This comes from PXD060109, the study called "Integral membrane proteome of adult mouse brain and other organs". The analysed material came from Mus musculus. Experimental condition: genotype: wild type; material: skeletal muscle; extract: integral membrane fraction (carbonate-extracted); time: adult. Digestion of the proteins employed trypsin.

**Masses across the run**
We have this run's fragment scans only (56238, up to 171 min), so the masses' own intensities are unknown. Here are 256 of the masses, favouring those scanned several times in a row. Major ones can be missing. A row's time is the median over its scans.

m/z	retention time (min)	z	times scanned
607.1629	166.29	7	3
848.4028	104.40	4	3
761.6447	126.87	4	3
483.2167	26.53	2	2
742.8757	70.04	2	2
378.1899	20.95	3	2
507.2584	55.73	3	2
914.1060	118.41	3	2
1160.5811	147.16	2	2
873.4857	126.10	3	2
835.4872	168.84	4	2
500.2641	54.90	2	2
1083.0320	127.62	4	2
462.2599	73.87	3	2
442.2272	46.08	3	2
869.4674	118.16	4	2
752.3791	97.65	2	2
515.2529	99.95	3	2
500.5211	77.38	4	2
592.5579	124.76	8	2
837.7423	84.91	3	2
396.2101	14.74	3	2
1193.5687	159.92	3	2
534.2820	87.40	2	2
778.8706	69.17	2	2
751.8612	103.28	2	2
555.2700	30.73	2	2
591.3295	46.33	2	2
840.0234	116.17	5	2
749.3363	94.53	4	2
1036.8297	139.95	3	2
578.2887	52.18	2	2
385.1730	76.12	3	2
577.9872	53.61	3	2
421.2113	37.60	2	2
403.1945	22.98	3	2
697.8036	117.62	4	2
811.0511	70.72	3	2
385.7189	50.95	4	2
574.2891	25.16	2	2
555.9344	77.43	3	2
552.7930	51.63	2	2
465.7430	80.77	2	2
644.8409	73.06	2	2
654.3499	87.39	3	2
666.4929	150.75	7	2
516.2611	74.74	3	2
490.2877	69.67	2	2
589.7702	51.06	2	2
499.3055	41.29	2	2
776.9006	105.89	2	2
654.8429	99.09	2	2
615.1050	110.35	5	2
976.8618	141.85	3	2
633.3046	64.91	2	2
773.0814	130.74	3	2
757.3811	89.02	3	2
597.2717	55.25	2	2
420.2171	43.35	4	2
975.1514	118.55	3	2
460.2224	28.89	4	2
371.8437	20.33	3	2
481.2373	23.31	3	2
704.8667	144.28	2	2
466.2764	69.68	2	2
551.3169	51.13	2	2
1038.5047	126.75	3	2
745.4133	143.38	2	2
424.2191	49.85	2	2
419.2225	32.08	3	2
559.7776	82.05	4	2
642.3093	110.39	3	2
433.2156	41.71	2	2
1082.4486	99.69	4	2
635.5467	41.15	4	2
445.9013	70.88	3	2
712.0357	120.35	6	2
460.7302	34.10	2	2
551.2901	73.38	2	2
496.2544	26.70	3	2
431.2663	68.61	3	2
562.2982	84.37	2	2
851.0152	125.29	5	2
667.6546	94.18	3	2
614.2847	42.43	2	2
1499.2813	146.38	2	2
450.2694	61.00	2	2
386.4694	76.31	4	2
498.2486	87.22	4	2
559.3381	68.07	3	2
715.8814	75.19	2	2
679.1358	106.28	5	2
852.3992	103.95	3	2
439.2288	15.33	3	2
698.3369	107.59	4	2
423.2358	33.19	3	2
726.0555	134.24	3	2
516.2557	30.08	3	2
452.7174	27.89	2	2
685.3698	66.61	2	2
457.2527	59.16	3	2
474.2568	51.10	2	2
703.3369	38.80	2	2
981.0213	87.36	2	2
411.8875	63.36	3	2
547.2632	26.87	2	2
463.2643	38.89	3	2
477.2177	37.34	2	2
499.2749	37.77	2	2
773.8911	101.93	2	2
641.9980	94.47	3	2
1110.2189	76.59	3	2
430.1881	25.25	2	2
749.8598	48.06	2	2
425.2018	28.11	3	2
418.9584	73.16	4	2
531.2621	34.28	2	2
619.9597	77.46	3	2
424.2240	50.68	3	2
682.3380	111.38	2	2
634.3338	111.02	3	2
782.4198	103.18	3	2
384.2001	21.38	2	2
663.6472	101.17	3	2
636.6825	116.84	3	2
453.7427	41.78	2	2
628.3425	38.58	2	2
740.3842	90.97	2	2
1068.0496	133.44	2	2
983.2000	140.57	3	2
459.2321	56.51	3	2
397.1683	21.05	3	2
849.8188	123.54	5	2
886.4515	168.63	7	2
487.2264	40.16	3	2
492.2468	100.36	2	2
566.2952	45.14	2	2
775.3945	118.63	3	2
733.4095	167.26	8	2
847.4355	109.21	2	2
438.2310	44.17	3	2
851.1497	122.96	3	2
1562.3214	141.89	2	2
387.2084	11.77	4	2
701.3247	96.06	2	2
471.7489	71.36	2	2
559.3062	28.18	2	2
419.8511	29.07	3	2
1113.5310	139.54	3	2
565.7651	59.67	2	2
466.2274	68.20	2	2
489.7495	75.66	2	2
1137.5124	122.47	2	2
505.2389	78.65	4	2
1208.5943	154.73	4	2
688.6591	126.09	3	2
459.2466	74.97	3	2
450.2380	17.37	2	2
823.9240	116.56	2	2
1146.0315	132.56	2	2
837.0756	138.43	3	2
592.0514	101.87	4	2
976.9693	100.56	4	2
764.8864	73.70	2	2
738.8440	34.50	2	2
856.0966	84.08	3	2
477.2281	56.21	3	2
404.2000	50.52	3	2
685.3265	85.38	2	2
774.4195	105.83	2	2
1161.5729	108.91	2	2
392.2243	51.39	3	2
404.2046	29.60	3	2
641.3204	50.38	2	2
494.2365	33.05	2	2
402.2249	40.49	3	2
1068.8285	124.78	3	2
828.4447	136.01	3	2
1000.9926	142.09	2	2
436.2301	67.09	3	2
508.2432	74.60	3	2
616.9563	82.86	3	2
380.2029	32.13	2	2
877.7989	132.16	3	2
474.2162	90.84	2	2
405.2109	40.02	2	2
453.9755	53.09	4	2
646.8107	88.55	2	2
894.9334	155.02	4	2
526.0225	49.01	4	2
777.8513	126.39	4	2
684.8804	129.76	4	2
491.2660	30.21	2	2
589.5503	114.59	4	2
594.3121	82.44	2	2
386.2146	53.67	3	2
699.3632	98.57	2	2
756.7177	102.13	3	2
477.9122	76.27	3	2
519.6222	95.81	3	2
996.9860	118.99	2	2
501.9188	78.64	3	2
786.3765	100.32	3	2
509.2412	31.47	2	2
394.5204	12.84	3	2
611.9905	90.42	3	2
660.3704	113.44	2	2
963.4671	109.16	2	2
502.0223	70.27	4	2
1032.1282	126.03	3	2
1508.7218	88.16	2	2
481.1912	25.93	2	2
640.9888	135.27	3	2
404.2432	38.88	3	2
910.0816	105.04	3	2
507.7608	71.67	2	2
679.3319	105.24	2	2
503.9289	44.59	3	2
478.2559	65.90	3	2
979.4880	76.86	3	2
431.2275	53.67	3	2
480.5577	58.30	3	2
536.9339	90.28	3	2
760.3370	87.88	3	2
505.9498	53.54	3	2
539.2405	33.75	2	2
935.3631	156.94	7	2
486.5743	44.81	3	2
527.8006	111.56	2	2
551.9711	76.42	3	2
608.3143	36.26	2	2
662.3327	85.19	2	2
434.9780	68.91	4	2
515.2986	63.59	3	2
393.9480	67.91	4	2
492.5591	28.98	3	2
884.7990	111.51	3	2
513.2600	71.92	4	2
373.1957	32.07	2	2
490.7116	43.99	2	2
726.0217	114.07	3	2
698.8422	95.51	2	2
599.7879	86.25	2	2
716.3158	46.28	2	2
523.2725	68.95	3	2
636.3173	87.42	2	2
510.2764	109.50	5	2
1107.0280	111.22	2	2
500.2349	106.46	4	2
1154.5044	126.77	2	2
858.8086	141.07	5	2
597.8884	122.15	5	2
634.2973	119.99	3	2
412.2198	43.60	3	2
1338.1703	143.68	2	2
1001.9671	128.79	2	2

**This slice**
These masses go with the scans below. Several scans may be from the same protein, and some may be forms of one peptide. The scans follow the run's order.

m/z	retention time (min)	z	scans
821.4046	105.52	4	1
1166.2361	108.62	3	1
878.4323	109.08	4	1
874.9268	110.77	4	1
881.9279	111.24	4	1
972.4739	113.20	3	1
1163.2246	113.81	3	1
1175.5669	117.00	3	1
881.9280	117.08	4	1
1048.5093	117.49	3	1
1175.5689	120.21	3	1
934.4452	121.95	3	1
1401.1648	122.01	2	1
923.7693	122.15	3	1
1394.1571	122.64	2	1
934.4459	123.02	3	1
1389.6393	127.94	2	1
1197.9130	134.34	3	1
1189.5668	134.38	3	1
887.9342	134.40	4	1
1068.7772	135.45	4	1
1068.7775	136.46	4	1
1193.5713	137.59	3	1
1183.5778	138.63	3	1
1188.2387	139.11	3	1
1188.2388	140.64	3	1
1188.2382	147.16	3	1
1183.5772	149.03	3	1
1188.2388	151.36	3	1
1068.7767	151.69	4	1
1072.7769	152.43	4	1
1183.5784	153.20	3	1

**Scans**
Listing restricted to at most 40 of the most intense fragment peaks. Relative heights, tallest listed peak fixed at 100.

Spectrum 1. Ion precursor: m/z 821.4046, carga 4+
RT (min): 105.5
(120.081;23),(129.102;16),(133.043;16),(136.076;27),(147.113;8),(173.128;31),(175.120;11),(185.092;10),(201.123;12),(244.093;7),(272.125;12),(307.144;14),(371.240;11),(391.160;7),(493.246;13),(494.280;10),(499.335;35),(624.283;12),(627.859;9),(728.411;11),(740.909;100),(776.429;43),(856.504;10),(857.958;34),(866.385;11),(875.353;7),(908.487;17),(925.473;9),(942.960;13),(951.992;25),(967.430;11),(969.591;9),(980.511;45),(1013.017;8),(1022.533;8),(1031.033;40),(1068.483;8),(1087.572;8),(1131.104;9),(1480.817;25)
Identified fragments: 120.081 = immonium F; 133.043 = immonium C(cam); 136.076 = immonium Y; 173.128 = int SL-CO; 175.120 = y1; 201.123 = int SL; 244.093 = int NE; 272.125 = b3; 371.240 = y3; 391.160 = int NEF; 494.280 = y13³⁺; 499.335 = y4; 627.859 = y11²⁺; 728.411 = y6; 740.909 = y13²⁺; 776.429 = y14²⁺; 856.504 = y7; 857.958 = y15²⁺; 875.353 = b8; 908.487 = y16²⁺; 951.992 = y17²⁺; 969.591 = y8; 980.511 = y18²⁺; 1022.533 = y19-NH3²⁺; 1031.033 = y19²⁺; 1087.572 = y20²⁺; 1131.104 = y21²⁺; 1480.817 = y13
Match: GDVC[Carbamidomethyl]SLNEFSITGSTYAPEGEVLKNDKPVR
Posterior probability: 99%
Source protein: Sarcoplasmic/endoplasmic reticulum calcium ATPase 1 (Atp2a1, Q8R429)

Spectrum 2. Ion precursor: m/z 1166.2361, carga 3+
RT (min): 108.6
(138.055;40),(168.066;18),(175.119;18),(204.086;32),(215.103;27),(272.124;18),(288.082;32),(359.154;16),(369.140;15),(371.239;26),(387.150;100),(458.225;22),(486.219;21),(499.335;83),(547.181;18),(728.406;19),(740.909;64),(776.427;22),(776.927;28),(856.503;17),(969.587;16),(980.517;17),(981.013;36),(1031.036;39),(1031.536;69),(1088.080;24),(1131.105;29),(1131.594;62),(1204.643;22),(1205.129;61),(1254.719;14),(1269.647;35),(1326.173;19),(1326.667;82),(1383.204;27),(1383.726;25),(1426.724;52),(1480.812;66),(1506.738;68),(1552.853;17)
Against scan 1, this peptide measures about 214.10 Da heavier. The peaks in common include scan 1's y7, y8, y13, y13²⁺, y14²⁺, y18²⁺, y19²⁺ and y21²⁺. Shifted by that mass: that scan's b3 to 486.219 (b5 here).
Identified fragments: 175.119 = y1; 215.103 = b2; 272.124 = b3; 288.082 = int DGD; 359.154 = a4; 369.140 = b4-H2O; 371.239 = y3; 387.150 = b4; 458.225 = a5; 486.219 = b5; 499.335 = y4; 728.406 = y6; 740.909 = y13²⁺; 776.427 = y14²⁺; 776.927 = y14²⁺+i; 856.503 = y7; 969.587 = y8; 980.517 = y18²⁺; 981.013 = y18²⁺+i; 1031.036 = y19²⁺; 1031.536 = y19²⁺+i; 1131.105 = y21²⁺; 1204.643 = y22²⁺; 1254.719 = y11; 1326.173 = y24²⁺; 1480.812 = y13
Match: VDGDVC[Carbamidomethyl]SLNEFSITGSTYAPEGEVLKNDKPVR
Posterior probability: 99%
Source protein: Sarcoplasmic/endoplasmic reticulum calcium ATPase 1 (Atp2a1, Q8R429)

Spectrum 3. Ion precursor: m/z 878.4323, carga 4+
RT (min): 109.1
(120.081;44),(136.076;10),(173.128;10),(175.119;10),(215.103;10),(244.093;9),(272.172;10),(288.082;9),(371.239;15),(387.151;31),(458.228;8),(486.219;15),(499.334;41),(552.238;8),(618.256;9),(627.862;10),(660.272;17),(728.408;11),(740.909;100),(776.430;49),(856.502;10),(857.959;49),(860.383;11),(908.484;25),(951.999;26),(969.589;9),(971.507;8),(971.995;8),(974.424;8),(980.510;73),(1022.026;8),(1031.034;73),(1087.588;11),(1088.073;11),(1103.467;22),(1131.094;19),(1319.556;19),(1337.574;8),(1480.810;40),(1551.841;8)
Relative to scan 2, the neutral mass is about 14.01 Da heavier. Shared peaks include that scan's y7, y8, y13, y13²⁺, y14²⁺, y18²⁺, y19²⁺ and y21²⁺.
Identified fragments: 120.081 = immonium F; 136.076 = immonium Y; 175.119 = y1; 215.103 = b2; 244.093 = int NE; 288.082 = int DGD; 371.239 = y3; 387.151 = b4; 458.228 = a5; 486.219 = b5; 499.334 = y4; 627.862 = y11²⁺; 660.272 = b6; 728.408 = y6; 740.909 = y13²⁺; 776.430 = y14²⁺; 856.502 = y7; 857.959 = y15²⁺; 860.383 = b8; 908.484 = y16²⁺; 951.999 = y17²⁺; 969.589 = y8; 971.507 = y18-H2O²⁺; 971.995 = y18-NH3²⁺; 974.424 = b9; 980.510 = y18²⁺; 1022.026 = y19-H2O²⁺; 1031.034 = y19²⁺; 1103.467 = b10; 1131.094 = y21²⁺; 1319.556 = b12-H2O; 1337.574 = b12; 1480.810 = y13; 1551.841 = y14
Match: VDGDVC[Propionamide]SLNEFSITGSTYAPEGEVLKNDKPVR
Posterior probability: 90%
Source protein: Sarcoplasmic/endoplasmic reticulum calcium ATPase 1 (Atp2a1, Q8R429)

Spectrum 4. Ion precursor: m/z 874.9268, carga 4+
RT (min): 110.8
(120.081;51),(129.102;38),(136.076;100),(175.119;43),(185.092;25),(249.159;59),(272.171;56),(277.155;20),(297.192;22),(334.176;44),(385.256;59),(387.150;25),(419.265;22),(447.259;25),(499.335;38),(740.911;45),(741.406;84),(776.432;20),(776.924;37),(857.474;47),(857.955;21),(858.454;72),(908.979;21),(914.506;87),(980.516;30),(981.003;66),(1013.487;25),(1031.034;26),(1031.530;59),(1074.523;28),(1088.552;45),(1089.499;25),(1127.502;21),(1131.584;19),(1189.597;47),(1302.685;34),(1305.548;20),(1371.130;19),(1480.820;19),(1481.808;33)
The same neutral mass as scan 2, in a different charge state, but 2 min later. The peaks in common include scan 2's b4, y1, y4, y13, y13²⁺, y14²⁺, y18²⁺ and y19²⁺.
Identified fragments: 120.081 = immonium F; 136.076 = immonium Y; 175.119 = y1; 387.150 = b4; 499.335 = y4; 740.911 = y13²⁺; 776.432 = y14²⁺; 857.955 = y15²⁺; 980.516 = y18²⁺; 1031.034 = y19²⁺; 1031.530 = y19²⁺+i; 1305.548 = b12-H2O; 1480.820 = y13
Match: VDGDVC[Carbamidomethyl]SLNEFSITGSTYAPEGEVLKNDKPVR
Posterior probability: 90%
Source protein: Sarcoplasmic/endoplasmic reticulum calcium ATPase 1 (Atp2a1, Q8R429)

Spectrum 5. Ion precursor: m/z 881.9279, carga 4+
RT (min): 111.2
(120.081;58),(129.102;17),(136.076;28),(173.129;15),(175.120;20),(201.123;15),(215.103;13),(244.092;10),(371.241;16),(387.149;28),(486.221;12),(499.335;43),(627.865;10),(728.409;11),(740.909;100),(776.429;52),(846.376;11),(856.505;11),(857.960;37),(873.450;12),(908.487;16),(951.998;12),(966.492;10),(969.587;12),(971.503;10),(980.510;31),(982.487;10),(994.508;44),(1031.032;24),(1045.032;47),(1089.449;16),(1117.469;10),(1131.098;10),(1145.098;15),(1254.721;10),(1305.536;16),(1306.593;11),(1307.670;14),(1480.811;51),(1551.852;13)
Identified fragments: 120.081 = immonium F; 136.076 = immonium Y; 173.129 = int SL-CO; 175.120 = y1; 201.123 = int SL; 215.103 = b2; 244.092 = int NE; 371.241 = y3; 387.149 = b4; 486.221 = b5; 499.335 = y4; 627.865 = y11²⁺; 728.409 = y6; 740.909 = y13²⁺; 776.429 = y14²⁺; 846.376 = b8; 856.505 = y7; 857.960 = y15²⁺; 908.487 = y16²⁺; 951.998 = y17²⁺; 969.587 = y8; 971.503 = y18-H2O²⁺; 980.510 = y18²⁺; 1045.032 = y19²⁺; 1089.449 = b10; 1145.098 = y21²⁺; 1254.721 = y11; 1305.536 = b12-H2O; 1480.811 = y13; 1551.852 = y14
Match: VDGDVC[Carbamidomethyl]SLNEFSIT[Formyl]GSTYAPEGEVLKNDKPVR
Posterior probability: 45%
Close rivals: VDGDVC[Carbamidomethyl]SLNEFS[Formyl]ITGSTYAPEGEVLKNDKPVR (prob. 20%); VDGDVC[Carbamidomethyl]SLNEFSITGS[Formyl]TYAPEGEVLKNDKPVR (prob. 15%); something unlisted (prob. 20%)
The doubt is over which residue is modified.
Source protein: Sarcoplasmic/endoplasmic reticulum calcium ATPase 1 (Atp2a1, Q8R429), if the peptide is right

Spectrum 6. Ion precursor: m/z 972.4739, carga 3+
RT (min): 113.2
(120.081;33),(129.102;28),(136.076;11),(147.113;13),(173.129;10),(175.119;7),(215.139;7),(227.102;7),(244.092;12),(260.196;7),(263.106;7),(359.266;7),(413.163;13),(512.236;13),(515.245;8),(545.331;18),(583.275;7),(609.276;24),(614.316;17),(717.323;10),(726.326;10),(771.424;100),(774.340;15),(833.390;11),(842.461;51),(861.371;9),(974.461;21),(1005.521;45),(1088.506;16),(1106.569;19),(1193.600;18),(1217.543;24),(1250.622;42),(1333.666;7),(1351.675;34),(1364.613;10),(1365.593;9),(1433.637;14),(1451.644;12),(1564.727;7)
Identified fragments: 120.081 = immonium F; 129.102 = y1-H2O; 136.076 = immonium Y; 147.113 = y1; 215.139 = int IT; 227.102 = int PE; 244.092 = int NE; 260.196 = y2; 359.266 = y3; 413.163 = int PEGE; 512.236 = int PEGEV; 515.245 = b5; 545.331 = y5; 609.276 = b11²⁺; 614.316 = b6; 717.323 = b13-H2O²⁺; 726.326 = b13²⁺; 771.424 = y7; 774.340 = b7; 833.390 = b15²⁺; 842.461 = y8; 861.371 = b8; 974.461 = b9; 1005.521 = y9; 1088.506 = b10; 1106.569 = y10; 1193.600 = y11; 1217.543 = b11; 1250.622 = y12; 1333.666 = y13-H2O; 1351.675 = y13; 1364.613 = b12; 1433.637 = b13-H2O; 1451.644 = b13; 1564.727 = b14
Match: KVDGDVC[Carbamidomethyl]SLNEFSITGSTYAPEGEVLK
Posterior probability: 99%
Source protein: Sarcoplasmic/endoplasmic reticulum calcium ATPase 1 (Atp2a1, Q8R429)

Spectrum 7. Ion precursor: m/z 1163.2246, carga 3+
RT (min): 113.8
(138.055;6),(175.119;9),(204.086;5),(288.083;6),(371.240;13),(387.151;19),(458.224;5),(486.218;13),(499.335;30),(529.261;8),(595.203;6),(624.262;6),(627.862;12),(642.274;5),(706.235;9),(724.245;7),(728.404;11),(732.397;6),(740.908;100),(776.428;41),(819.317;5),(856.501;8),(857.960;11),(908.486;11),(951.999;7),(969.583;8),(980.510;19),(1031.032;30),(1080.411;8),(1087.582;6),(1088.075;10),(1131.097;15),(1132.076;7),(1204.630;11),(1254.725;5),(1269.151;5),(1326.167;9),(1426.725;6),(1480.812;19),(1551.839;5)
Relative to scan 4, the neutral mass is about 9.03 Da lighter. Recurring here: scan 4's y1, y4, y13, y13²⁺, y14²⁺, y15²⁺, y18²⁺ and y19²⁺.
Identified fragments: 175.119 = y1; 288.083 = int DGD; 371.240 = y3; 387.151 = b4; 458.224 = a5; 486.218 = b5; 499.335 = y4; 627.862 = y11²⁺; 706.235 = b7-H2O; 724.245 = b7; 728.404 = y6; 732.397 = y13-NH3²⁺; 740.908 = y13²⁺; 776.428 = y14²⁺; 819.317 = b8-H2O; 856.501 = y7; 857.960 = y15²⁺; 908.486 = y16²⁺; 951.999 = y17²⁺; 969.583 = y8; 980.510 = y18²⁺; 1031.032 = y19²⁺; 1080.411 = b10; 1087.582 = y20²⁺; 1088.075 = y20²⁺+i; 1131.097 = y21²⁺; 1204.630 = y22²⁺; 1254.725 = y11; 1269.151 = y23²⁺; 1326.167 = y24²⁺; 1480.812 = y13; 1551.839 = y14
Match: VDGDVC[Trioxidation]SLNEFSITGSTYAPEGEVLKNDKPVR
Posterior probability: 85%
Close rivals: something unlisted (prob. 15%)
Source protein: Sarcoplasmic/endoplasmic reticulum calcium ATPase 1 (Atp2a1, Q8R429)

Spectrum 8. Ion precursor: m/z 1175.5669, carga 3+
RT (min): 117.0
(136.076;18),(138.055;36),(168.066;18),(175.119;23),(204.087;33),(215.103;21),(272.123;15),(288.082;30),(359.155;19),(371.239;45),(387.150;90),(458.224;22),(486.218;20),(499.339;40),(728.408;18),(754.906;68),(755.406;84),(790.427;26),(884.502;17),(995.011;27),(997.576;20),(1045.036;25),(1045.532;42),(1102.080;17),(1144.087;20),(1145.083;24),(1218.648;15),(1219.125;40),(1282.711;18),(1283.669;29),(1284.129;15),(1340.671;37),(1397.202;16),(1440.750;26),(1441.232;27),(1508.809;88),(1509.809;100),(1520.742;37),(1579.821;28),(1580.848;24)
Relative to scan 2, this peptide measures about 27.99 Da heavier. Shared peaks include scan 2's b2, b3, b4, b5, y1, y3, y4 and y6. Shifted by that mass, divided by the ion's charge: that scan's y7 to 884.502, y8 to 997.576, y11 to 1282.711, y13 to 1508.809, y13²⁺ to 754.906.
Identified fragments: 136.076 = immonium Y; 175.119 = y1; 215.103 = b2; 272.123 = b3; 288.082 = int DGD; 359.155 = a4; 371.239 = y3; 387.150 = b4; 458.224 = a5; 486.218 = b5; 499.339 = y4; 728.408 = y6; 754.906 = y13²⁺; 755.406 = y13²⁺+i; 790.427 = y14²⁺; 884.502 = y7; 997.576 = y8; 1045.036 = y19²⁺; 1045.532 = y19²⁺+i; 1145.083 = y21²⁺; 1218.648 = y22²⁺; 1282.711 = y11; 1508.809 = y13; 1509.809 = y13+i; 1579.821 = y14
Match: VDGDVC[Carbamidomethyl]SLNEFSITGSTYAPEGEVLK[Formyl]NDKPVR
Posterior probability: 85%
Close rivals: something unlisted (prob. 15%)
Source protein: Sarcoplasmic/endoplasmic reticulum calcium ATPase 1 (Atp2a1, Q8R429)

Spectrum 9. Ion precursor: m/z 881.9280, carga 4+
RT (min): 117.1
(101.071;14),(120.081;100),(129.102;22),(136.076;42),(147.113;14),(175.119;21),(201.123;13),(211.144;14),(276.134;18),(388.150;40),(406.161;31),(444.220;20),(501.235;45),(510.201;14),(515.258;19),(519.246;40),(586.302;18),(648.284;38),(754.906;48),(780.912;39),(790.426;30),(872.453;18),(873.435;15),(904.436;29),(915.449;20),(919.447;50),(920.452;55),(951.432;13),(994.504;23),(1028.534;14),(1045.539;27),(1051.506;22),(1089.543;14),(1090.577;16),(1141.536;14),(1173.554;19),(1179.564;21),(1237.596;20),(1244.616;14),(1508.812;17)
Identified fragments: 120.081 = immonium F; 136.076 = immonium Y; 175.119 = y1; 754.906 = y13²⁺; 790.426 = y14²⁺; 994.504 = y18²⁺; 1508.812 = y13
Match: VDGDVC[Carbamidomethyl]SLNEFSITGSTYAPEGEVLKNDK[Formyl]PVR
Posterior probability: 15%
Close rivals: VDGDVC[Carbamidomethyl]SLNEFSITGSTYAPEGEVLK[Formyl]NDKPVR (prob. 10%); something unlisted (prob. 75%)
The doubt is over which residue is modified.
Source protein: Sarcoplasmic/endoplasmic reticulum calcium ATPase 1 (Atp2a1, Q8R429), if the peptide is right

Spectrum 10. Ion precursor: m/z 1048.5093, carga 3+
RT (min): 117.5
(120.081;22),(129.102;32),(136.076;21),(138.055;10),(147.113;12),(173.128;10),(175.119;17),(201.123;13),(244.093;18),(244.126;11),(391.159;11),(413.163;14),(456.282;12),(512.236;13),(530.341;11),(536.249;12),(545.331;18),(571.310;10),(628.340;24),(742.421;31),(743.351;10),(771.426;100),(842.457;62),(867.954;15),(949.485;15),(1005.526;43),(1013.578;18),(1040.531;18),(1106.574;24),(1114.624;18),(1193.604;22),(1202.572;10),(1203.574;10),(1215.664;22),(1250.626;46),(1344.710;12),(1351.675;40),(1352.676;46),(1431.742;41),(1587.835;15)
Against scan 6, the neutral mass is about 228.11 Da heavier. Shared peaks include scan 6's y5, y7, y8, y9, y10, y11, y12 and y13. Moved by the same mass: that scan's b5 to 743.351 (b7 here), b9 to 1202.572 (b11 here).
Identified fragments: 120.081 = immonium F; 129.102 = y1-H2O; 136.076 = immonium Y; 147.113 = y1; 201.123 = a2; 244.093 = int NE; 391.159 = int NEF; 456.282 = b4; 512.236 = int PEGEV; 545.331 = y5; 571.310 = b5; 743.351 = b7; 771.426 = y7; 842.457 = y8; 1005.526 = y9; 1106.574 = y10; 1193.604 = y11; 1202.572 = b11; 1203.574 = b11+i; 1250.626 = y12; 1351.675 = y13; 1352.676 = y13+i
Match: IDKVDGDVC[Carbamidomethyl]SLNEFSITGSTYAPEGEVLK
Posterior probability: 99%
Source protein: Sarcoplasmic/endoplasmic reticulum calcium ATPase 1 (Atp2a1, Q8R429)

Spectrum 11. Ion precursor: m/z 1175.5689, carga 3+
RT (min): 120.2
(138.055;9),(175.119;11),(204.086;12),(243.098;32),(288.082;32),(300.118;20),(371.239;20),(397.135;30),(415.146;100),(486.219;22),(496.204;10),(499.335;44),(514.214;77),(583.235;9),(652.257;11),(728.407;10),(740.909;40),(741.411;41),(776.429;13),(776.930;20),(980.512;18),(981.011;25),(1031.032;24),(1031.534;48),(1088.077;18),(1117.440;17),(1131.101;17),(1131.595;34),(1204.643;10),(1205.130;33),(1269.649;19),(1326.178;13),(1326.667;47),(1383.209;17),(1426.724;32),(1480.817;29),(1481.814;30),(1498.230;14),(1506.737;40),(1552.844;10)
Identified fragments: 175.119 = y1; 243.098 = b2; 288.082 = int DGD; 300.118 = b3; 371.239 = y3; 397.135 = b4-H2O; 415.146 = b4; 486.219 = a5; 496.204 = b5-H2O; 499.335 = y4; 514.214 = b5; 728.407 = y6; 740.909 = y13²⁺; 741.411 = y13²⁺+i; 776.429 = y14²⁺; 776.930 = y14²⁺+i; 980.512 = y18²⁺; 981.011 = y18²⁺+i; 1031.032 = y19²⁺; 1031.534 = y19²⁺+i; 1117.440 = b10; 1131.101 = y21²⁺; 1131.595 = y21²⁺+i; 1326.178 = y24²⁺; 1480.817 = y13; 1481.814 = y13+i
Match: [Formyl]-VDGDVC[Carbamidomethyl]SLNEFSITGSTYAPEGEVLKNDKPVR
Posterior probability: 40%
Close rivals: something unlisted (prob. 60%)
Source protein: Sarcoplasmic/endoplasmic reticulum calcium ATPase 1 (Atp2a1, Q8R429), if the peptide is right

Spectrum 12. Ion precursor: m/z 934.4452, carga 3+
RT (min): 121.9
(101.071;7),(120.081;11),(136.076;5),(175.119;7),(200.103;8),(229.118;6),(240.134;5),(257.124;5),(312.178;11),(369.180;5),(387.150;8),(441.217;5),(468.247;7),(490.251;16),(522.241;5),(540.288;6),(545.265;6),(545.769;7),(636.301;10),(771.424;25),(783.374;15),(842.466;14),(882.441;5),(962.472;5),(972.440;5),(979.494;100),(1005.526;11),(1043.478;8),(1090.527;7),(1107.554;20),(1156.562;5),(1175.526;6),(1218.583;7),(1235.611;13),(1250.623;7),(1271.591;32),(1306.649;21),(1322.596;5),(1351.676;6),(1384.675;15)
Identified fragments: 120.081 = immonium F; 136.076 = immonium Y; 387.150 = b4; 771.424 = y7; 842.466 = y8; 962.472 = y18-H2O²⁺; 1005.526 = y9; 1250.623 = y12; 1351.676 = y13
Match: VDGDVC[Propionamide]SLNEFSITGSTYAPEGEVLK
Posterior probability: 35%
Close rivals: something unlisted (prob. 65%)
Source protein: Sarcoplasmic/endoplasmic reticulum calcium ATPase 1 (Atp2a1, Q8R429), if the peptide is right

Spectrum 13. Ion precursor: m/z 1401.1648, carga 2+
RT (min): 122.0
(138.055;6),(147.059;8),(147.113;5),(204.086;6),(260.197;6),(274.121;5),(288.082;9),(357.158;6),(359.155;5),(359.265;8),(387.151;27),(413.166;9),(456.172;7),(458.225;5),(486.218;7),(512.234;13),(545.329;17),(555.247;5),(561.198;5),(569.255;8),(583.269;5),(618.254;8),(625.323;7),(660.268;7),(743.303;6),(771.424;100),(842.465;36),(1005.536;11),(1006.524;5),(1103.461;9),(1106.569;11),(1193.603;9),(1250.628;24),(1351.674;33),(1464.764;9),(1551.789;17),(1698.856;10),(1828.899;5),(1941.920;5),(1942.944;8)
Compared with scan 3, the neutral mass is about 709.39 Da lighter. Recurring here: that scan's b4, b5, b6 and b10. Moved by the same mass: that scan's y7 to 147.113 (y1 here), y8 to 260.197 (y2 here), y13 to 771.424 (y7 here), y14 to 842.465 (y8 here).
Identified fragments: 147.113 = y1; 260.197 = y2; 274.121 = int VC[Propionamide]; 288.082 = int DGD; 359.155 = a4; 359.265 = y3; 387.151 = b4; 413.166 = int PEGE; 458.225 = a5; 486.218 = b5; 512.234 = int PEGEV; 545.329 = y5; 625.323 = int PEGEVL; 660.268 = b6; 771.424 = y7; 842.465 = y8; 1103.461 = b10; 1106.569 = y10; 1193.603 = y11; 1250.628 = y12; 1351.674 = y13; 1464.764 = y14; 1551.789 = y15; 1698.856 = y16
Match: VDGDVC[Propionamide]SLNEFSITGSTYAPEGEVLK
Posterior probability: 90%
Source protein: Sarcoplasmic/endoplasmic reticulum calcium ATPase 1 (Atp2a1, Q8R429)

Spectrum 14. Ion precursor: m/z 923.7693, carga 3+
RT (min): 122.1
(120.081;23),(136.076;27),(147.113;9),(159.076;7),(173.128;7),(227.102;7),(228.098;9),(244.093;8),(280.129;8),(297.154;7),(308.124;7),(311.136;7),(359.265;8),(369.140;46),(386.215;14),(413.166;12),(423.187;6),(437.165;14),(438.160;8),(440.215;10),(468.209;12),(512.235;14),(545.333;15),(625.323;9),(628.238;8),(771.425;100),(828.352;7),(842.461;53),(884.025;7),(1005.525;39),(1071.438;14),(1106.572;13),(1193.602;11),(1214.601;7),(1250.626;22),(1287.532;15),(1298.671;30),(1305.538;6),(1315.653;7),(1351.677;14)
Identified fragments: 120.081 = immonium F; 136.076 = immonium Y; 147.113 = y1; 159.076 = int TG; 227.102 = int PE; 244.093 = int NE; 359.265 = y3; 369.140 = b4; 386.215 = y7²⁺; 413.166 = int PEGE; 423.187 = int STYA; 440.215 = a5; 468.209 = b5; 512.235 = int PEGEV; 545.333 = y5; 625.323 = int PEGEVL; 628.238 = b6; 771.425 = y7; 828.352 = b8; 842.461 = y8; 1005.525 = y9; 1071.438 = b10; 1106.572 = y10; 1193.602 = y11; 1250.626 = y12; 1287.532 = b12-H2O; 1305.538 = b12; 1351.677 = y13
Match: VD[Dehydrated]GDVC[Carbamidomethyl]SLNEFSITGSTYAPEGEVLK
Posterior probability: 45%
Close rivals: VDGD[Dehydrated]VC[Carbamidomethyl]SLNEFSITGSTYAPEGEVLK (prob. 45%)
The doubt is over which residue is modified.
Source protein: Sarcoplasmic/endoplasmic reticulum calcium ATPase 1 (Atp2a1, Q8R429)

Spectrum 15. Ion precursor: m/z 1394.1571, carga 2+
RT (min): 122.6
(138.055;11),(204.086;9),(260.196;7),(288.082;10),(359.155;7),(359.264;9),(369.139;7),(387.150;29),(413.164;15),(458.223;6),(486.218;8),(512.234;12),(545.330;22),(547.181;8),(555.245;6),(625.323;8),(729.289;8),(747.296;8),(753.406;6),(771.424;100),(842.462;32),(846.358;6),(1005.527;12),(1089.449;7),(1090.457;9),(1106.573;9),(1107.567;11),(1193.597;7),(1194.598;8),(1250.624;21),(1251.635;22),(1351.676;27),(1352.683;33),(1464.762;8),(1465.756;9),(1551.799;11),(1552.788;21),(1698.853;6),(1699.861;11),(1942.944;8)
Relative to scan 13, this peptide measures about 14.02 Da lighter. The peaks in common include scan 13's y8, y10, y11, y12, y13, y14, y15 and y16. Moved by the same mass: scan 13's b10 to 1089.449.
Identified fragments: 260.196 = y2; 288.082 = int DGD; 359.155 = a4; 359.264 = y3; 369.139 = b4-H2O; 387.150 = b4; 413.164 = int PEGE; 458.223 = a5; 486.218 = b5; 512.234 = int PEGEV; 545.330 = y5; 753.406 = y7-H2O; 771.424 = y7; 842.462 = y8; 846.358 = b8; 1005.527 = y9; 1089.449 = b10; 1090.457 = b10+i; 1106.573 = y10; 1193.597 = y11; 1194.598 = y11+i; 1250.624 = y12; 1251.635 = y12+i; 1351.676 = y13; 1352.683 = y13+i; 1464.762 = y14; 1465.756 = y14+i; 1551.799 = y15; 1698.853 = y16; 1699.861 = y16+i
Match: VDGDVC[Carbamidomethyl]SLNEFSITGSTYAPEGEVLK
Posterior probability: 99%
Source protein: Sarcoplasmic/endoplasmic reticulum calcium ATPase 1 (Atp2a1, Q8R429)

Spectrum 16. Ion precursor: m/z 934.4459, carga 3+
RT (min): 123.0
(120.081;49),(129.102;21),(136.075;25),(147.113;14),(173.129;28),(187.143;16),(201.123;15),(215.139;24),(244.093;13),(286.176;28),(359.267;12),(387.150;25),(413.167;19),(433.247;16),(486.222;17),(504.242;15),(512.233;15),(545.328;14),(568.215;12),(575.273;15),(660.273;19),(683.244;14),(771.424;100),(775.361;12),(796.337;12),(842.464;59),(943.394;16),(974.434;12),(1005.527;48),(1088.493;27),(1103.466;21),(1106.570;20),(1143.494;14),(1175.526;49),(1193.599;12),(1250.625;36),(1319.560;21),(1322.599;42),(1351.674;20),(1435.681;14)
The same neutral mass as scan 13, in a different charge state. Shared peaks include scan 13's y3, y5, y7, y8, y10, y11, y12 and y13.
Identified fragments: 120.081 = immonium F; 129.102 = y1-H2O; 136.075 = immonium Y; 147.113 = y1; 173.129 = int SL-CO; 187.143 = int IT-CO; 201.123 = int SL; 215.139 = int IT; 244.093 = int NE; 359.267 = y3; 387.150 = b4; 413.167 = int PEGE; 486.222 = b5; 504.242 = int LNEF; 512.233 = int PEGEV; 545.328 = y5; 660.273 = b6; 771.424 = y7; 842.464 = y8; 974.434 = b9; 1005.527 = y9; 1103.466 = b10; 1106.570 = y10; 1193.599 = y11; 1250.625 = y12; 1319.560 = b12-H2O; 1351.674 = y13
Match: VDGDVC[Propionamide]SLNEFSITGSTYAPEGEVLK
Posterior probability: 85%
Close rivals: something unlisted (prob. 15%)
Source protein: Sarcoplasmic/endoplasmic reticulum calcium ATPase 1 (Atp2a1, Q8R429)

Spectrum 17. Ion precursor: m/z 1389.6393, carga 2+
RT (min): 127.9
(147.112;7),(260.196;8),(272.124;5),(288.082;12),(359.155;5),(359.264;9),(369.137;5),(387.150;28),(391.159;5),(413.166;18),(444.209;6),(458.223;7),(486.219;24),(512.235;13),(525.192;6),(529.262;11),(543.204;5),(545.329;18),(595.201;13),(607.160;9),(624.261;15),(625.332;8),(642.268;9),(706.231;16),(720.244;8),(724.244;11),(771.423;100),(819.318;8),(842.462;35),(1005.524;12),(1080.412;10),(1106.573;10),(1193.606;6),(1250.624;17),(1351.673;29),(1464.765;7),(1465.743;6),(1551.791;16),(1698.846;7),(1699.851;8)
Compared with scan 15, this peptide measures about 9.04 Da lighter. Recurring here: scan 15's y9, y10, y11, y12, y13, y14, y15 and y16. Shifted by that mass: that scan's b10 to 1080.412.
Identified fragments: 147.112 = y1; 260.196 = y2; 272.124 = b3; 288.082 = int DGD; 359.155 = a4; 359.264 = y3; 369.137 = b4-H2O; 387.150 = b4; 391.159 = int NEF; 413.166 = int PEGE; 444.209 = int SLNE; 458.223 = a5; 486.219 = b5; 512.235 = int PEGEV; 545.329 = y5; 706.231 = b7-H2O; 724.244 = b7; 771.423 = y7; 819.318 = b8-H2O; 842.462 = y8; 1005.524 = y9; 1080.412 = b10; 1106.573 = y10; 1193.606 = y11; 1250.624 = y12; 1351.673 = y13; 1464.765 = y14; 1551.791 = y15; 1698.846 = y16; 1699.851 = y16+i
Match: VDGDVC[Trioxidation]SLNEFSITGSTYAPEGEVLK
Posterior probability: 90%
Source protein: Sarcoplasmic/endoplasmic reticulum calcium ATPase 1 (Atp2a1, Q8R429)

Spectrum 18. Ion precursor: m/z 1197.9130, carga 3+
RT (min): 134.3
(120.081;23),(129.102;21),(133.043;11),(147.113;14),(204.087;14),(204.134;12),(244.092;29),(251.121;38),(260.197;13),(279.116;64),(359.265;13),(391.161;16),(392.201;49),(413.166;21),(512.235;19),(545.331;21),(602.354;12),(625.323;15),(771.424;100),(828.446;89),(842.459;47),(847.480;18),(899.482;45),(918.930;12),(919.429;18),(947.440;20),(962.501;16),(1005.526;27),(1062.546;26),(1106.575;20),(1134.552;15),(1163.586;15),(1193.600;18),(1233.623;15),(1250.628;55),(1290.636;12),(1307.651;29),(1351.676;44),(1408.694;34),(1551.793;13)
Identified fragments: -
Match: unassigned

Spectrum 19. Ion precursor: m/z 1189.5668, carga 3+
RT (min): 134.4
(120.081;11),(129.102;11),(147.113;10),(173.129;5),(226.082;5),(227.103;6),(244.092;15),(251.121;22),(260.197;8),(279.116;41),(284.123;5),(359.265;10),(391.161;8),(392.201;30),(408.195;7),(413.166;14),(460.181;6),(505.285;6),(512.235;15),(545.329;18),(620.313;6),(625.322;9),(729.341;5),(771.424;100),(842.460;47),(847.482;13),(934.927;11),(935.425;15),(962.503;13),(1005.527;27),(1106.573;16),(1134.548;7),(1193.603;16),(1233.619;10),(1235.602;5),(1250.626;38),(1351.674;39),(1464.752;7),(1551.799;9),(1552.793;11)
Identified fragments: -
Match: unassigned

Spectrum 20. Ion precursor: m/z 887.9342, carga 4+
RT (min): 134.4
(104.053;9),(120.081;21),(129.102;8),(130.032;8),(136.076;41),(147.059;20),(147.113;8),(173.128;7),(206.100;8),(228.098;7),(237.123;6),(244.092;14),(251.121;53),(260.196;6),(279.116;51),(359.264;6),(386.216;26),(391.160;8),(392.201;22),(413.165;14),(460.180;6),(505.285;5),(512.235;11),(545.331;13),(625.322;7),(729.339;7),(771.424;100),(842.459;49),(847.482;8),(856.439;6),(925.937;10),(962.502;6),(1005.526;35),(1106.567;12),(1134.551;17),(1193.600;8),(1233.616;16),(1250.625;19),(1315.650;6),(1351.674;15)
Relative to scan 16, the neutral mass is about 747.39 Da heavier. Recurring here: that scan's y5, y7, y8, y9, y10, y11, y12 and y13. Moved by the same mass: that scan's b4 to 1134.551 (b10 here), b5 to 1233.616 (b11 here).
Identified fragments: 104.053 = immonium M; 120.081 = immonium F; 129.102 = y1-H2O; 136.076 = immonium Y; 147.113 = y1; 244.092 = int NE; 251.121 = a2; 260.196 = y2; 279.116 = b2; 359.264 = y3; 386.216 = y7²⁺; 391.160 = int NEF; 392.201 = b3; 413.165 = int PEGE; 505.285 = b4; 512.235 = int PEGEV; 545.331 = y5; 625.322 = int PEGEVL; 771.424 = y7; 842.459 = y8; 925.937 = b16²⁺; 962.502 = b8; 1005.526 = y9; 1106.567 = y10; 1134.551 = b10; 1193.600 = y11; 1233.616 = b11; 1250.625 = y12; 1351.674 = y13
Match: MFIIDKVDGDVC[Propionamide]SLNEFSITGSTYAPEGEVLK
Posterior probability: 70%
Close rivals: something unlisted (prob. 30%)
Source protein: Sarcoplasmic/endoplasmic reticulum calcium ATPase 1 (Atp2a1, Q8R429), if the peptide is right

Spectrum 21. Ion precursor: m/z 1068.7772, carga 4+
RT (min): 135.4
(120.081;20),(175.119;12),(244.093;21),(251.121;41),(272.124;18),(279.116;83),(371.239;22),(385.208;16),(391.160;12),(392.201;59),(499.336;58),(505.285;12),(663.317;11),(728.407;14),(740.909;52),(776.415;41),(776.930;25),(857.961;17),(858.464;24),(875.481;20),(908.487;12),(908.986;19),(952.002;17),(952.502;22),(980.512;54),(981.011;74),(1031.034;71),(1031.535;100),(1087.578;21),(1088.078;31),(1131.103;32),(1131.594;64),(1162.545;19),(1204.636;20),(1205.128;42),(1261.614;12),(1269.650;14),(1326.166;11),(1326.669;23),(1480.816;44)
Relative to scan 8, this peptide measures about 747.40 Da heavier. Shared peaks include that scan's y1, y3, y4 and y6.
Identified fragments: 120.081 = immonium F; 175.119 = y1; 244.093 = int NE; 251.121 = a2; 272.124 = int DK[Formyl]; 279.116 = b2; 371.239 = y3; 385.208 = int IDK[Formyl]; 391.160 = int NEF; 392.201 = b3; 499.336 = y4; 505.285 = b4; 728.407 = y6; 740.909 = y13²⁺; 857.961 = y15²⁺; 858.464 = y15²⁺+i; 908.487 = y16²⁺; 908.986 = y16²⁺+i; 952.002 = y17²⁺; 952.502 = y17²⁺+i; 980.512 = y18²⁺; 981.011 = y18²⁺+i; 1031.034 = y19²⁺; 1031.535 = y19²⁺+i; 1087.578 = y20²⁺; 1088.078 = y20²⁺+i; 1131.103 = y21²⁺; 1162.545 = b10; 1204.636 = y22²⁺; 1205.128 = y22²⁺+i; 1261.614 = b11; 1326.166 = y24²⁺; 1326.669 = y24²⁺+i; 1480.816 = y13
Match: MFIIDK[Formyl]VDGDVC[Carbamidomethyl]SLNEFSITGSTYAPEGEVLKNDKPVR
Posterior probability: 65%
Close rivals: something unlisted (prob. 35%)
Source protein: Sarcoplasmic/endoplasmic reticulum calcium ATPase 1 (Atp2a1, Q8R429), if the peptide is right

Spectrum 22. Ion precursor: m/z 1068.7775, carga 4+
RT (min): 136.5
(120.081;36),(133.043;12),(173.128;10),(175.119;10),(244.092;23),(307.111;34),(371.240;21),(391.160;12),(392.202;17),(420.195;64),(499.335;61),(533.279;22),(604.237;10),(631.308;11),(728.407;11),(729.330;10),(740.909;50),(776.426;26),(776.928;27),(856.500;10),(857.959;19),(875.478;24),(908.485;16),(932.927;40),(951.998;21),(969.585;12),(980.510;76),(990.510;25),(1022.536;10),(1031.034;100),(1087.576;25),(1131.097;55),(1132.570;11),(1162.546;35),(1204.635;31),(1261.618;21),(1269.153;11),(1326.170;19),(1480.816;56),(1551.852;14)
Against scan 8, the neutral mass is about 747.40 Da heavier. The peaks in common include scan 8's y1, y3, y4 and y6.
Identified fragments: 120.081 = immonium F; 133.043 = immonium C(cam); 175.119 = y1; 244.092 = int NE; 307.111 = b2; 371.240 = y3; 391.160 = int NEF; 392.202 = a3; 420.195 = b3; 499.335 = y4; 533.279 = b4; 631.308 = b11²⁺; 728.407 = y6; 740.909 = y13²⁺; 776.426 = y14²⁺; 776.928 = y14²⁺+i; 856.500 = y7; 857.959 = y15²⁺; 908.485 = y16²⁺; 932.927 = b16²⁺; 951.998 = y17²⁺; 969.585 = y8; 980.510 = y18²⁺; 1031.034 = y19²⁺; 1087.576 = y20²⁺; 1131.097 = y21²⁺; 1162.546 = b10; 1204.635 = y22²⁺; 1261.618 = b11; 1269.153 = y23²⁺; 1326.170 = y24²⁺; 1480.816 = y13; 1551.852 = y14
Match: [Formyl]-MFIIDKVDGDVC[Carbamidomethyl]SLNEFSITGSTYAPEGEVLKNDKPVR
Posterior probability: 85%
Close rivals: something unlisted (prob. 15%)
Source protein: Sarcoplasmic/endoplasmic reticulum calcium ATPase 1 (Atp2a1, Q8R429)

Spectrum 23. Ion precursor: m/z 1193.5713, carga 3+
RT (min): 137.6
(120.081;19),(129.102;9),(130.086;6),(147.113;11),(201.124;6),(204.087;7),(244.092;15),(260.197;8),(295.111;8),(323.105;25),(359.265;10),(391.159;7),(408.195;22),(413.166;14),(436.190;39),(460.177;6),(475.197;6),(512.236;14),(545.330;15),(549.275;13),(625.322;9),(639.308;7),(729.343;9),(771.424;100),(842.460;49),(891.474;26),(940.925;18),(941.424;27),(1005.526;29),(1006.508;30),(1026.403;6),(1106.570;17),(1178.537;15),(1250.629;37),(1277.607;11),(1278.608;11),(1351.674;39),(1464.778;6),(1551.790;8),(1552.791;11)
Compared with scan 10, the neutral mass is about 435.19 Da heavier. The peaks in common include scan 10's y1, y5, y7, y8, y9, y10, y12 and y13. Shifted by that mass: that scan's b7 to 1178.537 (b10 here).
Identified fragments: 120.081 = immonium F; 129.102 = y1-H2O; 130.086 = y1-NH3; 147.113 = y1; 201.124 = int SL; 244.092 = int NE; 260.197 = y2; 295.111 = a2; 323.105 = b2; 359.265 = y3; 391.159 = int NEF; 408.195 = a3; 413.166 = int PEGE; 436.190 = b3; 475.197 = int C[Carbamidomethyl]SLN; 512.236 = int PEGEV; 545.330 = y5; 549.275 = b4; 625.322 = int PEGEVL; 639.308 = b11²⁺; 771.424 = y7; 842.460 = y8; 940.925 = b16²⁺; 941.424 = b16²⁺+i; 1005.526 = y9; 1106.570 = y10; 1178.537 = b10; 1250.629 = y12; 1277.607 = b11; 1278.608 = b11+i; 1351.674 = y13; 1551.790 = y15; 1552.791 = y15+i
Match: [Formyl]-M[Oxidation]FIIDKVDGDVC[Carbamidomethyl]SLNEFSITGSTYAPEGEVLK
Posterior probability: 85%
Close rivals: something unlisted (prob. 15%)
Source protein: Sarcoplasmic/endoplasmic reticulum calcium ATPase 1 (Atp2a1, Q8R429)

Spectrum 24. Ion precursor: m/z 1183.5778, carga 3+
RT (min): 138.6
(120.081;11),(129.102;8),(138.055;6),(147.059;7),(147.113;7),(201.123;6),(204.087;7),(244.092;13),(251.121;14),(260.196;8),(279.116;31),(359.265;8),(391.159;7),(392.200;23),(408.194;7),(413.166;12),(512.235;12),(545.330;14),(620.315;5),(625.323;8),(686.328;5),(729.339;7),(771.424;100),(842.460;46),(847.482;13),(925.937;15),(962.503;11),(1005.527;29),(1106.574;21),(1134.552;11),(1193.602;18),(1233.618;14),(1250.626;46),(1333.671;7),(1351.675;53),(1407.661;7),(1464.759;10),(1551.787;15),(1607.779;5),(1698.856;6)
Against scan 16, this peptide measures about 747.40 Da heavier. Shared peaks include scan 16's y5, y7, y8, y9, y10, y11, y12 and y13. Moved by the same mass: that scan's b4 to 1134.552 (b10 here), b5 to 1233.618 (b11 here), b6 to 1407.661 (b12 here).
Identified fragments: 120.081 = immonium F; 129.102 = y1-H2O; 147.113 = y1; 201.123 = int SL; 244.092 = int NE; 251.121 = a2; 260.196 = y2; 279.116 = b2; 359.265 = y3; 391.159 = int NEF; 392.200 = b3; 413.166 = int PEGE; 512.235 = int PEGEV; 545.330 = y5; 620.315 = b5; 625.323 = int PEGEVL; 771.424 = y7; 842.460 = y8; 847.482 = b7; 925.937 = b16²⁺; 962.503 = b8; 1005.527 = y9; 1106.574 = y10; 1134.552 = b10; 1193.602 = y11; 1233.618 = b11; 1250.626 = y12; 1333.671 = y13-H2O; 1351.675 = y13; 1407.661 = b12; 1464.759 = y14; 1551.787 = y15; 1607.779 = b14; 1698.856 = y16
Match: MFIIDKVDGDVC[Propionamide]SLNEFSITGSTYAPEGEVLK
Posterior probability: 75%
Close rivals: something unlisted (prob. 25%)
Source protein: Sarcoplasmic/endoplasmic reticulum calcium ATPase 1 (Atp2a1, Q8R429), if the peptide is right

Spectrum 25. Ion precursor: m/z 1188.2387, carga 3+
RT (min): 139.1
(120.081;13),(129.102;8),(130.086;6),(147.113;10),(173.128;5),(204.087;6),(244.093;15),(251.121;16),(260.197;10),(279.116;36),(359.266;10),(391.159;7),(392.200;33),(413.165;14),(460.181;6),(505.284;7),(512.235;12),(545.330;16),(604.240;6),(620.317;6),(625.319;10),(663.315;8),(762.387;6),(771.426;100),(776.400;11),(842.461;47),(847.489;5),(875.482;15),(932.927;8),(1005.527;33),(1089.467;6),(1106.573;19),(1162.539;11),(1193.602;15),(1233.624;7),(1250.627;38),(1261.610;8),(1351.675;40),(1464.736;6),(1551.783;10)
Relative to scan 23, the neutral mass is about 16.00 Da lighter. Shared peaks include that scan's y5, y7, y8, y9, y10, y12, y13 and y15. Moved by the same mass, divided by the ion's charge: that scan's b10 to 1162.539, b11 to 1261.610, b16²⁺ to 932.927.
Identified fragments: 120.081 = immonium F; 129.102 = y1-H2O; 130.086 = y1-NH3; 147.113 = y1; 244.093 = int NE; 251.121 = a2; 260.197 = y2; 279.116 = b2; 359.266 = y3; 391.159 = int NEF; 392.200 = b3; 413.165 = int PEGE; 505.284 = b4; 512.235 = int PEGEV; 545.330 = y5; 620.317 = b5; 625.319 = int PEGEVL; 771.426 = y7; 776.400 = b6; 842.461 = y8; 932.927 = b16²⁺; 1005.527 = y9; 1106.573 = y10; 1162.539 = b10; 1193.602 = y11; 1233.624 = a11; 1250.627 = y12; 1261.610 = b11; 1351.675 = y13; 1551.783 = y15
Match: MFIIDK[Formyl]VDGDVC[Carbamidomethyl]SLNEFSITGSTYAPEGEVLK
Posterior probability: 90%
Source protein: Sarcoplasmic/endoplasmic reticulum calcium ATPase 1 (Atp2a1, Q8R429)

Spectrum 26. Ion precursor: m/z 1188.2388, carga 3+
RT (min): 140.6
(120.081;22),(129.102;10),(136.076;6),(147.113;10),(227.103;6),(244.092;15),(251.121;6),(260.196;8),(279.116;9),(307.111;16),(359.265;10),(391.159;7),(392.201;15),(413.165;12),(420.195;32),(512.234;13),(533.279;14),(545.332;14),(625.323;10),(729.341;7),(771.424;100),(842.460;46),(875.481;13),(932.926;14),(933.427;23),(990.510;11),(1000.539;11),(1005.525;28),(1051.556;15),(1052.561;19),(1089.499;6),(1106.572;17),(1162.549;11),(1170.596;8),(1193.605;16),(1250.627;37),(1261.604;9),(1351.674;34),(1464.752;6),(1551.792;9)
Same precursor as scan 25, but 2 min later. A modification may sit on another residue here, which would move the fragments between the two sites. Recurring here: scan 25's y7, y8, y9, y10, y11, y12, y13 and y15.
Identified fragments: 120.081 = immonium F; 129.102 = y1-H2O; 136.076 = immonium Y; 147.113 = y1; 227.103 = int PE; 244.092 = int NE; 260.196 = y2; 279.116 = a2; 307.111 = b2; 359.265 = y3; 391.159 = int NEF; 392.201 = a3; 413.165 = int PEGE; 420.195 = b3; 512.234 = int PEGEV; 533.279 = b4; 545.332 = y5; 625.323 = int PEGEVL; 771.424 = y7; 842.460 = y8; 932.926 = b16²⁺; 933.427 = b16²⁺+i; 1005.525 = y9; 1106.572 = y10; 1162.549 = b10; 1193.605 = y11; 1250.627 = y12; 1261.604 = b11; 1351.674 = y13; 1464.752 = y14; 1551.792 = y15
Match: [Formyl]-MFIIDKVDGDVC[Carbamidomethyl]SLNEFSITGSTYAPEGEVLK
Posterior probability: 80%
Close rivals: something unlisted (prob. 20%)
Source protein: Sarcoplasmic/endoplasmic reticulum calcium ATPase 1 (Atp2a1, Q8R429), if the peptide is right

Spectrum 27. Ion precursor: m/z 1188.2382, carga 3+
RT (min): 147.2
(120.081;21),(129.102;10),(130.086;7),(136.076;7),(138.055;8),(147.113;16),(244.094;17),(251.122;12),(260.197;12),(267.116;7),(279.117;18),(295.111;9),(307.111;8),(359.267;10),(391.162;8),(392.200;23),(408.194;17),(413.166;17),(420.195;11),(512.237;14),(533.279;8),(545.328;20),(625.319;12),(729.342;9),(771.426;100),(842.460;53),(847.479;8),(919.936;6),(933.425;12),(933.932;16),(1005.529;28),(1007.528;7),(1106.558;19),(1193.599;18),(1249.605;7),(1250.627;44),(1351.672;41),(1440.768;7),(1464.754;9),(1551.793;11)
Identified fragments: 120.081 = immonium F; 129.102 = y1-H2O; 130.086 = y1-NH3; 136.076 = immonium Y; 147.113 = y1; 244.094 = int NE; 251.122 = a2; 260.197 = y2; 279.117 = b2; 359.267 = y3; 391.162 = int NEF; 392.200 = b3; 413.166 = int PEGE; 512.237 = int PEGEV; 545.328 = y5; 625.319 = int PEGEVL; 771.426 = y7; 842.460 = y8; 1005.529 = y9; 1193.599 = y11; 1249.605 = y23-H2O²⁺; 1250.627 = y12; 1351.672 = y13; 1464.754 = y14; 1551.793 = y15
Match: MFIIDK[Formyl]VDGDVC[Carbamidomethyl]SLNEFSITGSTYAPEGEVLK
Posterior probability: 40%
Close rivals: MFIIDKVDGDVC[Carbamidomethyl]S[Formyl]LNEFSITGSTYAPEGEVLK (prob. 20%); [Formyl]-MFIIDKVDGDVC[Carbamidomethyl]SLNEFSITGSTYAPEGEVLK (prob. 10%); something unlisted (prob. 30%)
The doubt is over which residue is modified.
Source protein: Sarcoplasmic/endoplasmic reticulum calcium ATPase 1 (Atp2a1, Q8R429), if the peptide is right

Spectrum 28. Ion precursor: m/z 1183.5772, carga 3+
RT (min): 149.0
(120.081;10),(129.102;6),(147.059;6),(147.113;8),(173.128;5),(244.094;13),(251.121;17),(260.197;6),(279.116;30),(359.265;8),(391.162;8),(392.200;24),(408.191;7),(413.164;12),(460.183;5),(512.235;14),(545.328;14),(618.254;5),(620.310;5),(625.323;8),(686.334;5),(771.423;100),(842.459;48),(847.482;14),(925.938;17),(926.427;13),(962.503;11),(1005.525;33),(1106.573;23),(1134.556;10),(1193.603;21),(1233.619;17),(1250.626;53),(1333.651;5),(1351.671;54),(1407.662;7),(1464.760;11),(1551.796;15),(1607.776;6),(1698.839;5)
Relative to scan 16, this peptide measures about 747.39 Da heavier. The peaks in common include that scan's y5, y7, y8, y9, y10, y11, y12 and y13. Moved by the same mass: that scan's b4 to 1134.556 (b10 here), b5 to 1233.619 (b11 here), b6 to 1407.662 (b12 here).
Identified fragments: 120.081 = immonium F; 129.102 = y1-H2O; 147.113 = y1; 244.094 = int NE; 251.121 = a2; 260.197 = y2; 279.116 = b2; 359.265 = y3; 391.162 = int NEF; 392.200 = b3; 413.164 = int PEGE; 512.235 = int PEGEV; 545.328 = y5; 620.310 = b5; 625.323 = int PEGEVL; 771.423 = y7; 842.459 = y8; 847.482 = b7; 925.938 = b16²⁺; 962.503 = b8; 1005.525 = y9; 1106.573 = y10; 1134.556 = b10; 1193.603 = y11; 1233.619 = b11; 1250.626 = y12; 1333.651 = y13-H2O; 1351.671 = y13; 1407.662 = b12; 1464.760 = y14; 1551.796 = y15; 1607.776 = b14
Match: MFIIDKVDGDVC[Propionamide]SLNEFSITGSTYAPEGEVLK
Posterior probability: 75%
Close rivals: something unlisted (prob. 25%)
Source protein: Sarcoplasmic/endoplasmic reticulum calcium ATPase 1 (Atp2a1, Q8R429), if the peptide is right

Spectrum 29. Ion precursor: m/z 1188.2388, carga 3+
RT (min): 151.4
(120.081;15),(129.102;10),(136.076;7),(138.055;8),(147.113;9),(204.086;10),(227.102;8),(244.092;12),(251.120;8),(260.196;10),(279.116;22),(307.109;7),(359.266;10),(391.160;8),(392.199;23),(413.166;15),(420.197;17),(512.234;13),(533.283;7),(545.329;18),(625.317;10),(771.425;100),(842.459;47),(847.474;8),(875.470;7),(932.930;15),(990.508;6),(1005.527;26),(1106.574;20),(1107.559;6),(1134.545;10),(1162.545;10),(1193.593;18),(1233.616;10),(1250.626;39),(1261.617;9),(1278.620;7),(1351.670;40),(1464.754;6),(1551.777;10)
Identified fragments: -
Match: no confident match

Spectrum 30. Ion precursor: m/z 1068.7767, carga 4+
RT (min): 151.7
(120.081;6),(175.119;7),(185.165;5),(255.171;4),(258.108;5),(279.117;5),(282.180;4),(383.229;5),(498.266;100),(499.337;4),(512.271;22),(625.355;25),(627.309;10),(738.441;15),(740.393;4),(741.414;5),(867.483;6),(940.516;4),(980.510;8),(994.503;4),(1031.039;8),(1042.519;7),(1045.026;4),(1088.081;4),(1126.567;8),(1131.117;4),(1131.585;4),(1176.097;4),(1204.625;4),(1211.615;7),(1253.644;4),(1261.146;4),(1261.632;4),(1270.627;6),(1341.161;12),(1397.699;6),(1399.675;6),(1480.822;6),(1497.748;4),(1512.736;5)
Identified fragments: -
Match: no confident match

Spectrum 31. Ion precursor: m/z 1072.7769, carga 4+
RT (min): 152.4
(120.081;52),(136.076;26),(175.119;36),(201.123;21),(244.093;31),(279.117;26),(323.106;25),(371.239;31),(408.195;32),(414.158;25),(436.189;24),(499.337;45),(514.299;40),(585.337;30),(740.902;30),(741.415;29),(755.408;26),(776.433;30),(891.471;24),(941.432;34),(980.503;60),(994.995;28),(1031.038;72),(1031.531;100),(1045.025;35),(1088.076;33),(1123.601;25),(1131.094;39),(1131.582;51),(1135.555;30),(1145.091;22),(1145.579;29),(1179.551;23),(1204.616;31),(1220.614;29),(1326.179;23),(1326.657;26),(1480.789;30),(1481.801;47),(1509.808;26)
Identified fragments: 120.081 = immonium F; 136.076 = immonium Y; 175.119 = y1; 201.123 = int SL; 244.093 = int NE; 323.106 = b2; 371.239 = y3; 408.195 = a3; 436.189 = b3; 499.337 = y4; 740.902 = y13²⁺; 776.433 = y14²⁺; 891.471 = b7; 980.503 = y18²⁺; 1031.038 = y19²⁺; 1031.531 = y19²⁺+i; 1131.094 = y21²⁺; 1204.616 = y22²⁺; 1326.179 = y24²⁺; 1480.789 = y13; 1481.801 = y13+i
Match: [Formyl]-M[Oxidation]FIIDKVDGDVC[Carbamidomethyl]SLNEFSITGSTYAPEGEVLKNDKPVR
Posterior probability: 40%
Close rivals: something unlisted (prob. 60%)
Source protein: Sarcoplasmic/endoplasmic reticulum calcium ATPase 1 (Atp2a1, Q8R429), if the peptide is right

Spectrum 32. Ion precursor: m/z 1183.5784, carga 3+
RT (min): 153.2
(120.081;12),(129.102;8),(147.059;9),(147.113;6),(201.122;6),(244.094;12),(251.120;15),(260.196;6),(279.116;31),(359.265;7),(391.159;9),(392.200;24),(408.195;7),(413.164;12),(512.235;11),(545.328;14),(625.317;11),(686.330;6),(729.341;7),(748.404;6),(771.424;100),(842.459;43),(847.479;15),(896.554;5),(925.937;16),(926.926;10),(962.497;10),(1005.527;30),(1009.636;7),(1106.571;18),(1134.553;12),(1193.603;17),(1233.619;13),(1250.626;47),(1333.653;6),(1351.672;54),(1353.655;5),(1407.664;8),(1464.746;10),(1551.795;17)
Identified fragments: -
Match: unknown

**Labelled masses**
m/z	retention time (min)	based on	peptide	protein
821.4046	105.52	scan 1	GDVC[Carbamidomethyl]SLNEFSITGSTYAPEGEVLKNDKPVR	Atp2a1
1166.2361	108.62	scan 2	VDGDVC[Carbamidomethyl]SLNEFSITGSTYAPEGEVLKNDKPVR	Atp2a1
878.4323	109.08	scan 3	VDGDVC[Propionamide]SLNEFSITGSTYAPEGEVLKNDKPVR	Atp2a1
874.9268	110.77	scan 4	VDGDVC[Carbamidomethyl]SLNEFSITGSTYAPEGEVLKNDKPVR	Atp2a1
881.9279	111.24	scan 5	VDGDVC[Carbamidomethyl]SLNEFSIT[Formyl]GSTYAPEGEVLKNDKPVR (only a guess)	Atp2a1, if the peptide is right
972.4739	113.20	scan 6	KVDGDVC[Carbamidomethyl]SLNEFSITGSTYAPEGEVLK	Atp2a1
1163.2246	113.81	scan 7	VDGDVC[Trioxidation]SLNEFSITGSTYAPEGEVLKNDKPVR	Atp2a1
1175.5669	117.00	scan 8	VDGDVC[Carbamidomethyl]SLNEFSITGSTYAPEGEVLK[Formyl]NDKPVR	Atp2a1
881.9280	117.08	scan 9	VDGDVC[Carbamidomethyl]SLNEFSITGSTYAPEGEVLKNDK[Formyl]PVR (only a guess)	Atp2a1, if the peptide is right
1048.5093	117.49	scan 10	IDKVDGDVC[Carbamidomethyl]SLNEFSITGSTYAPEGEVLK	Atp2a1
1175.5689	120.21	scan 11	[Formyl]-VDGDVC[Carbamidomethyl]SLNEFSITGSTYAPEGEVLKNDKPVR (only a guess)	Atp2a1, if the peptide is right
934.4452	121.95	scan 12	VDGDVC[Propionamide]SLNEFSITGSTYAPEGEVLK (only a guess)	Atp2a1, if the peptide is right
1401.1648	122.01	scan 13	VDGDVC[Propionamide]SLNEFSITGSTYAPEGEVLK	Atp2a1
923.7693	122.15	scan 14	VD[Dehydrated]GDVC[Carbamidomethyl]SLNEFSITGSTYAPEGEVLK (site uncertain)	Atp2a1
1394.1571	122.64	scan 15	VDGDVC[Carbamidomethyl]SLNEFSITGSTYAPEGEVLK	Atp2a1
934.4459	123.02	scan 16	VDGDVC[Propionamide]SLNEFSITGSTYAPEGEVLK	Atp2a1
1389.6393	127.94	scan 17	VDGDVC[Trioxidation]SLNEFSITGSTYAPEGEVLK	Atp2a1
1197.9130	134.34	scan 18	unknown	-
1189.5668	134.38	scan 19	unknown	-
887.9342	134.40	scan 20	MFIIDKVDGDVC[Propionamide]SLNEFSITGSTYAPEGEVLK (uncertain)	Atp2a1, if the peptide is right
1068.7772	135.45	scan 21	MFIIDK[Formyl]VDGDVC[Carbamidomethyl]SLNEFSITGSTYAPEGEVLKNDKPVR (uncertain)	Atp2a1, if the peptide is right
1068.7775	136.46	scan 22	[Formyl]-MFIIDKVDGDVC[Carbamidomethyl]SLNEFSITGSTYAPEGEVLKNDKPVR	Atp2a1
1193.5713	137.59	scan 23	[Formyl]-M[Oxidation]FIIDKVDGDVC[Carbamidomethyl]SLNEFSITGSTYAPEGEVLK	Atp2a1
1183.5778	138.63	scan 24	MFIIDKVDGDVC[Propionamide]SLNEFSITGSTYAPEGEVLK (uncertain)	Atp2a1, if the peptide is right
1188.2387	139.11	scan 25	MFIIDK[Formyl]VDGDVC[Carbamidomethyl]SLNEFSITGSTYAPEGEVLK	Atp2a1
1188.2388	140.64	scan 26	[Formyl]-MFIIDKVDGDVC[Carbamidomethyl]SLNEFSITGSTYAPEGEVLK (uncertain)	Atp2a1, if the peptide is right
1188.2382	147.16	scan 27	MFIIDK[Formyl]VDGDVC[Carbamidomethyl]SLNEFSITGSTYAPEGEVLK (only a guess)	Atp2a1, if the peptide is right
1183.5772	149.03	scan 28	MFIIDKVDGDVC[Propionamide]SLNEFSITGSTYAPEGEVLK (uncertain)	Atp2a1, if the peptide is right
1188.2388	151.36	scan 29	unknown	-
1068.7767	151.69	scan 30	unknown	-
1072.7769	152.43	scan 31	[Formyl]-M[Oxidation]FIIDKVDGDVC[Carbamidomethyl]SLNEFSITGSTYAPEGEVLKNDKPVR (only a guess)	Atp2a1, if the peptide is right
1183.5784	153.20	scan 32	unknown	-

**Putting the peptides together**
- Scans 1, 2, 3, 4, 6, 7, 8, 10, 13, 14, 15, 16, 17, 22, 23 and 25: 7 peptides of Sarcoplasmic/endoplasmic reticulum calcium ATPase 1 (Atp2a1, Q8R429). These scans cover residues 366-403 of its 994 residues. Scans 5, 9, 11, 12, 20, 21, 24, 26, 27, 28 and 31 may belong here too.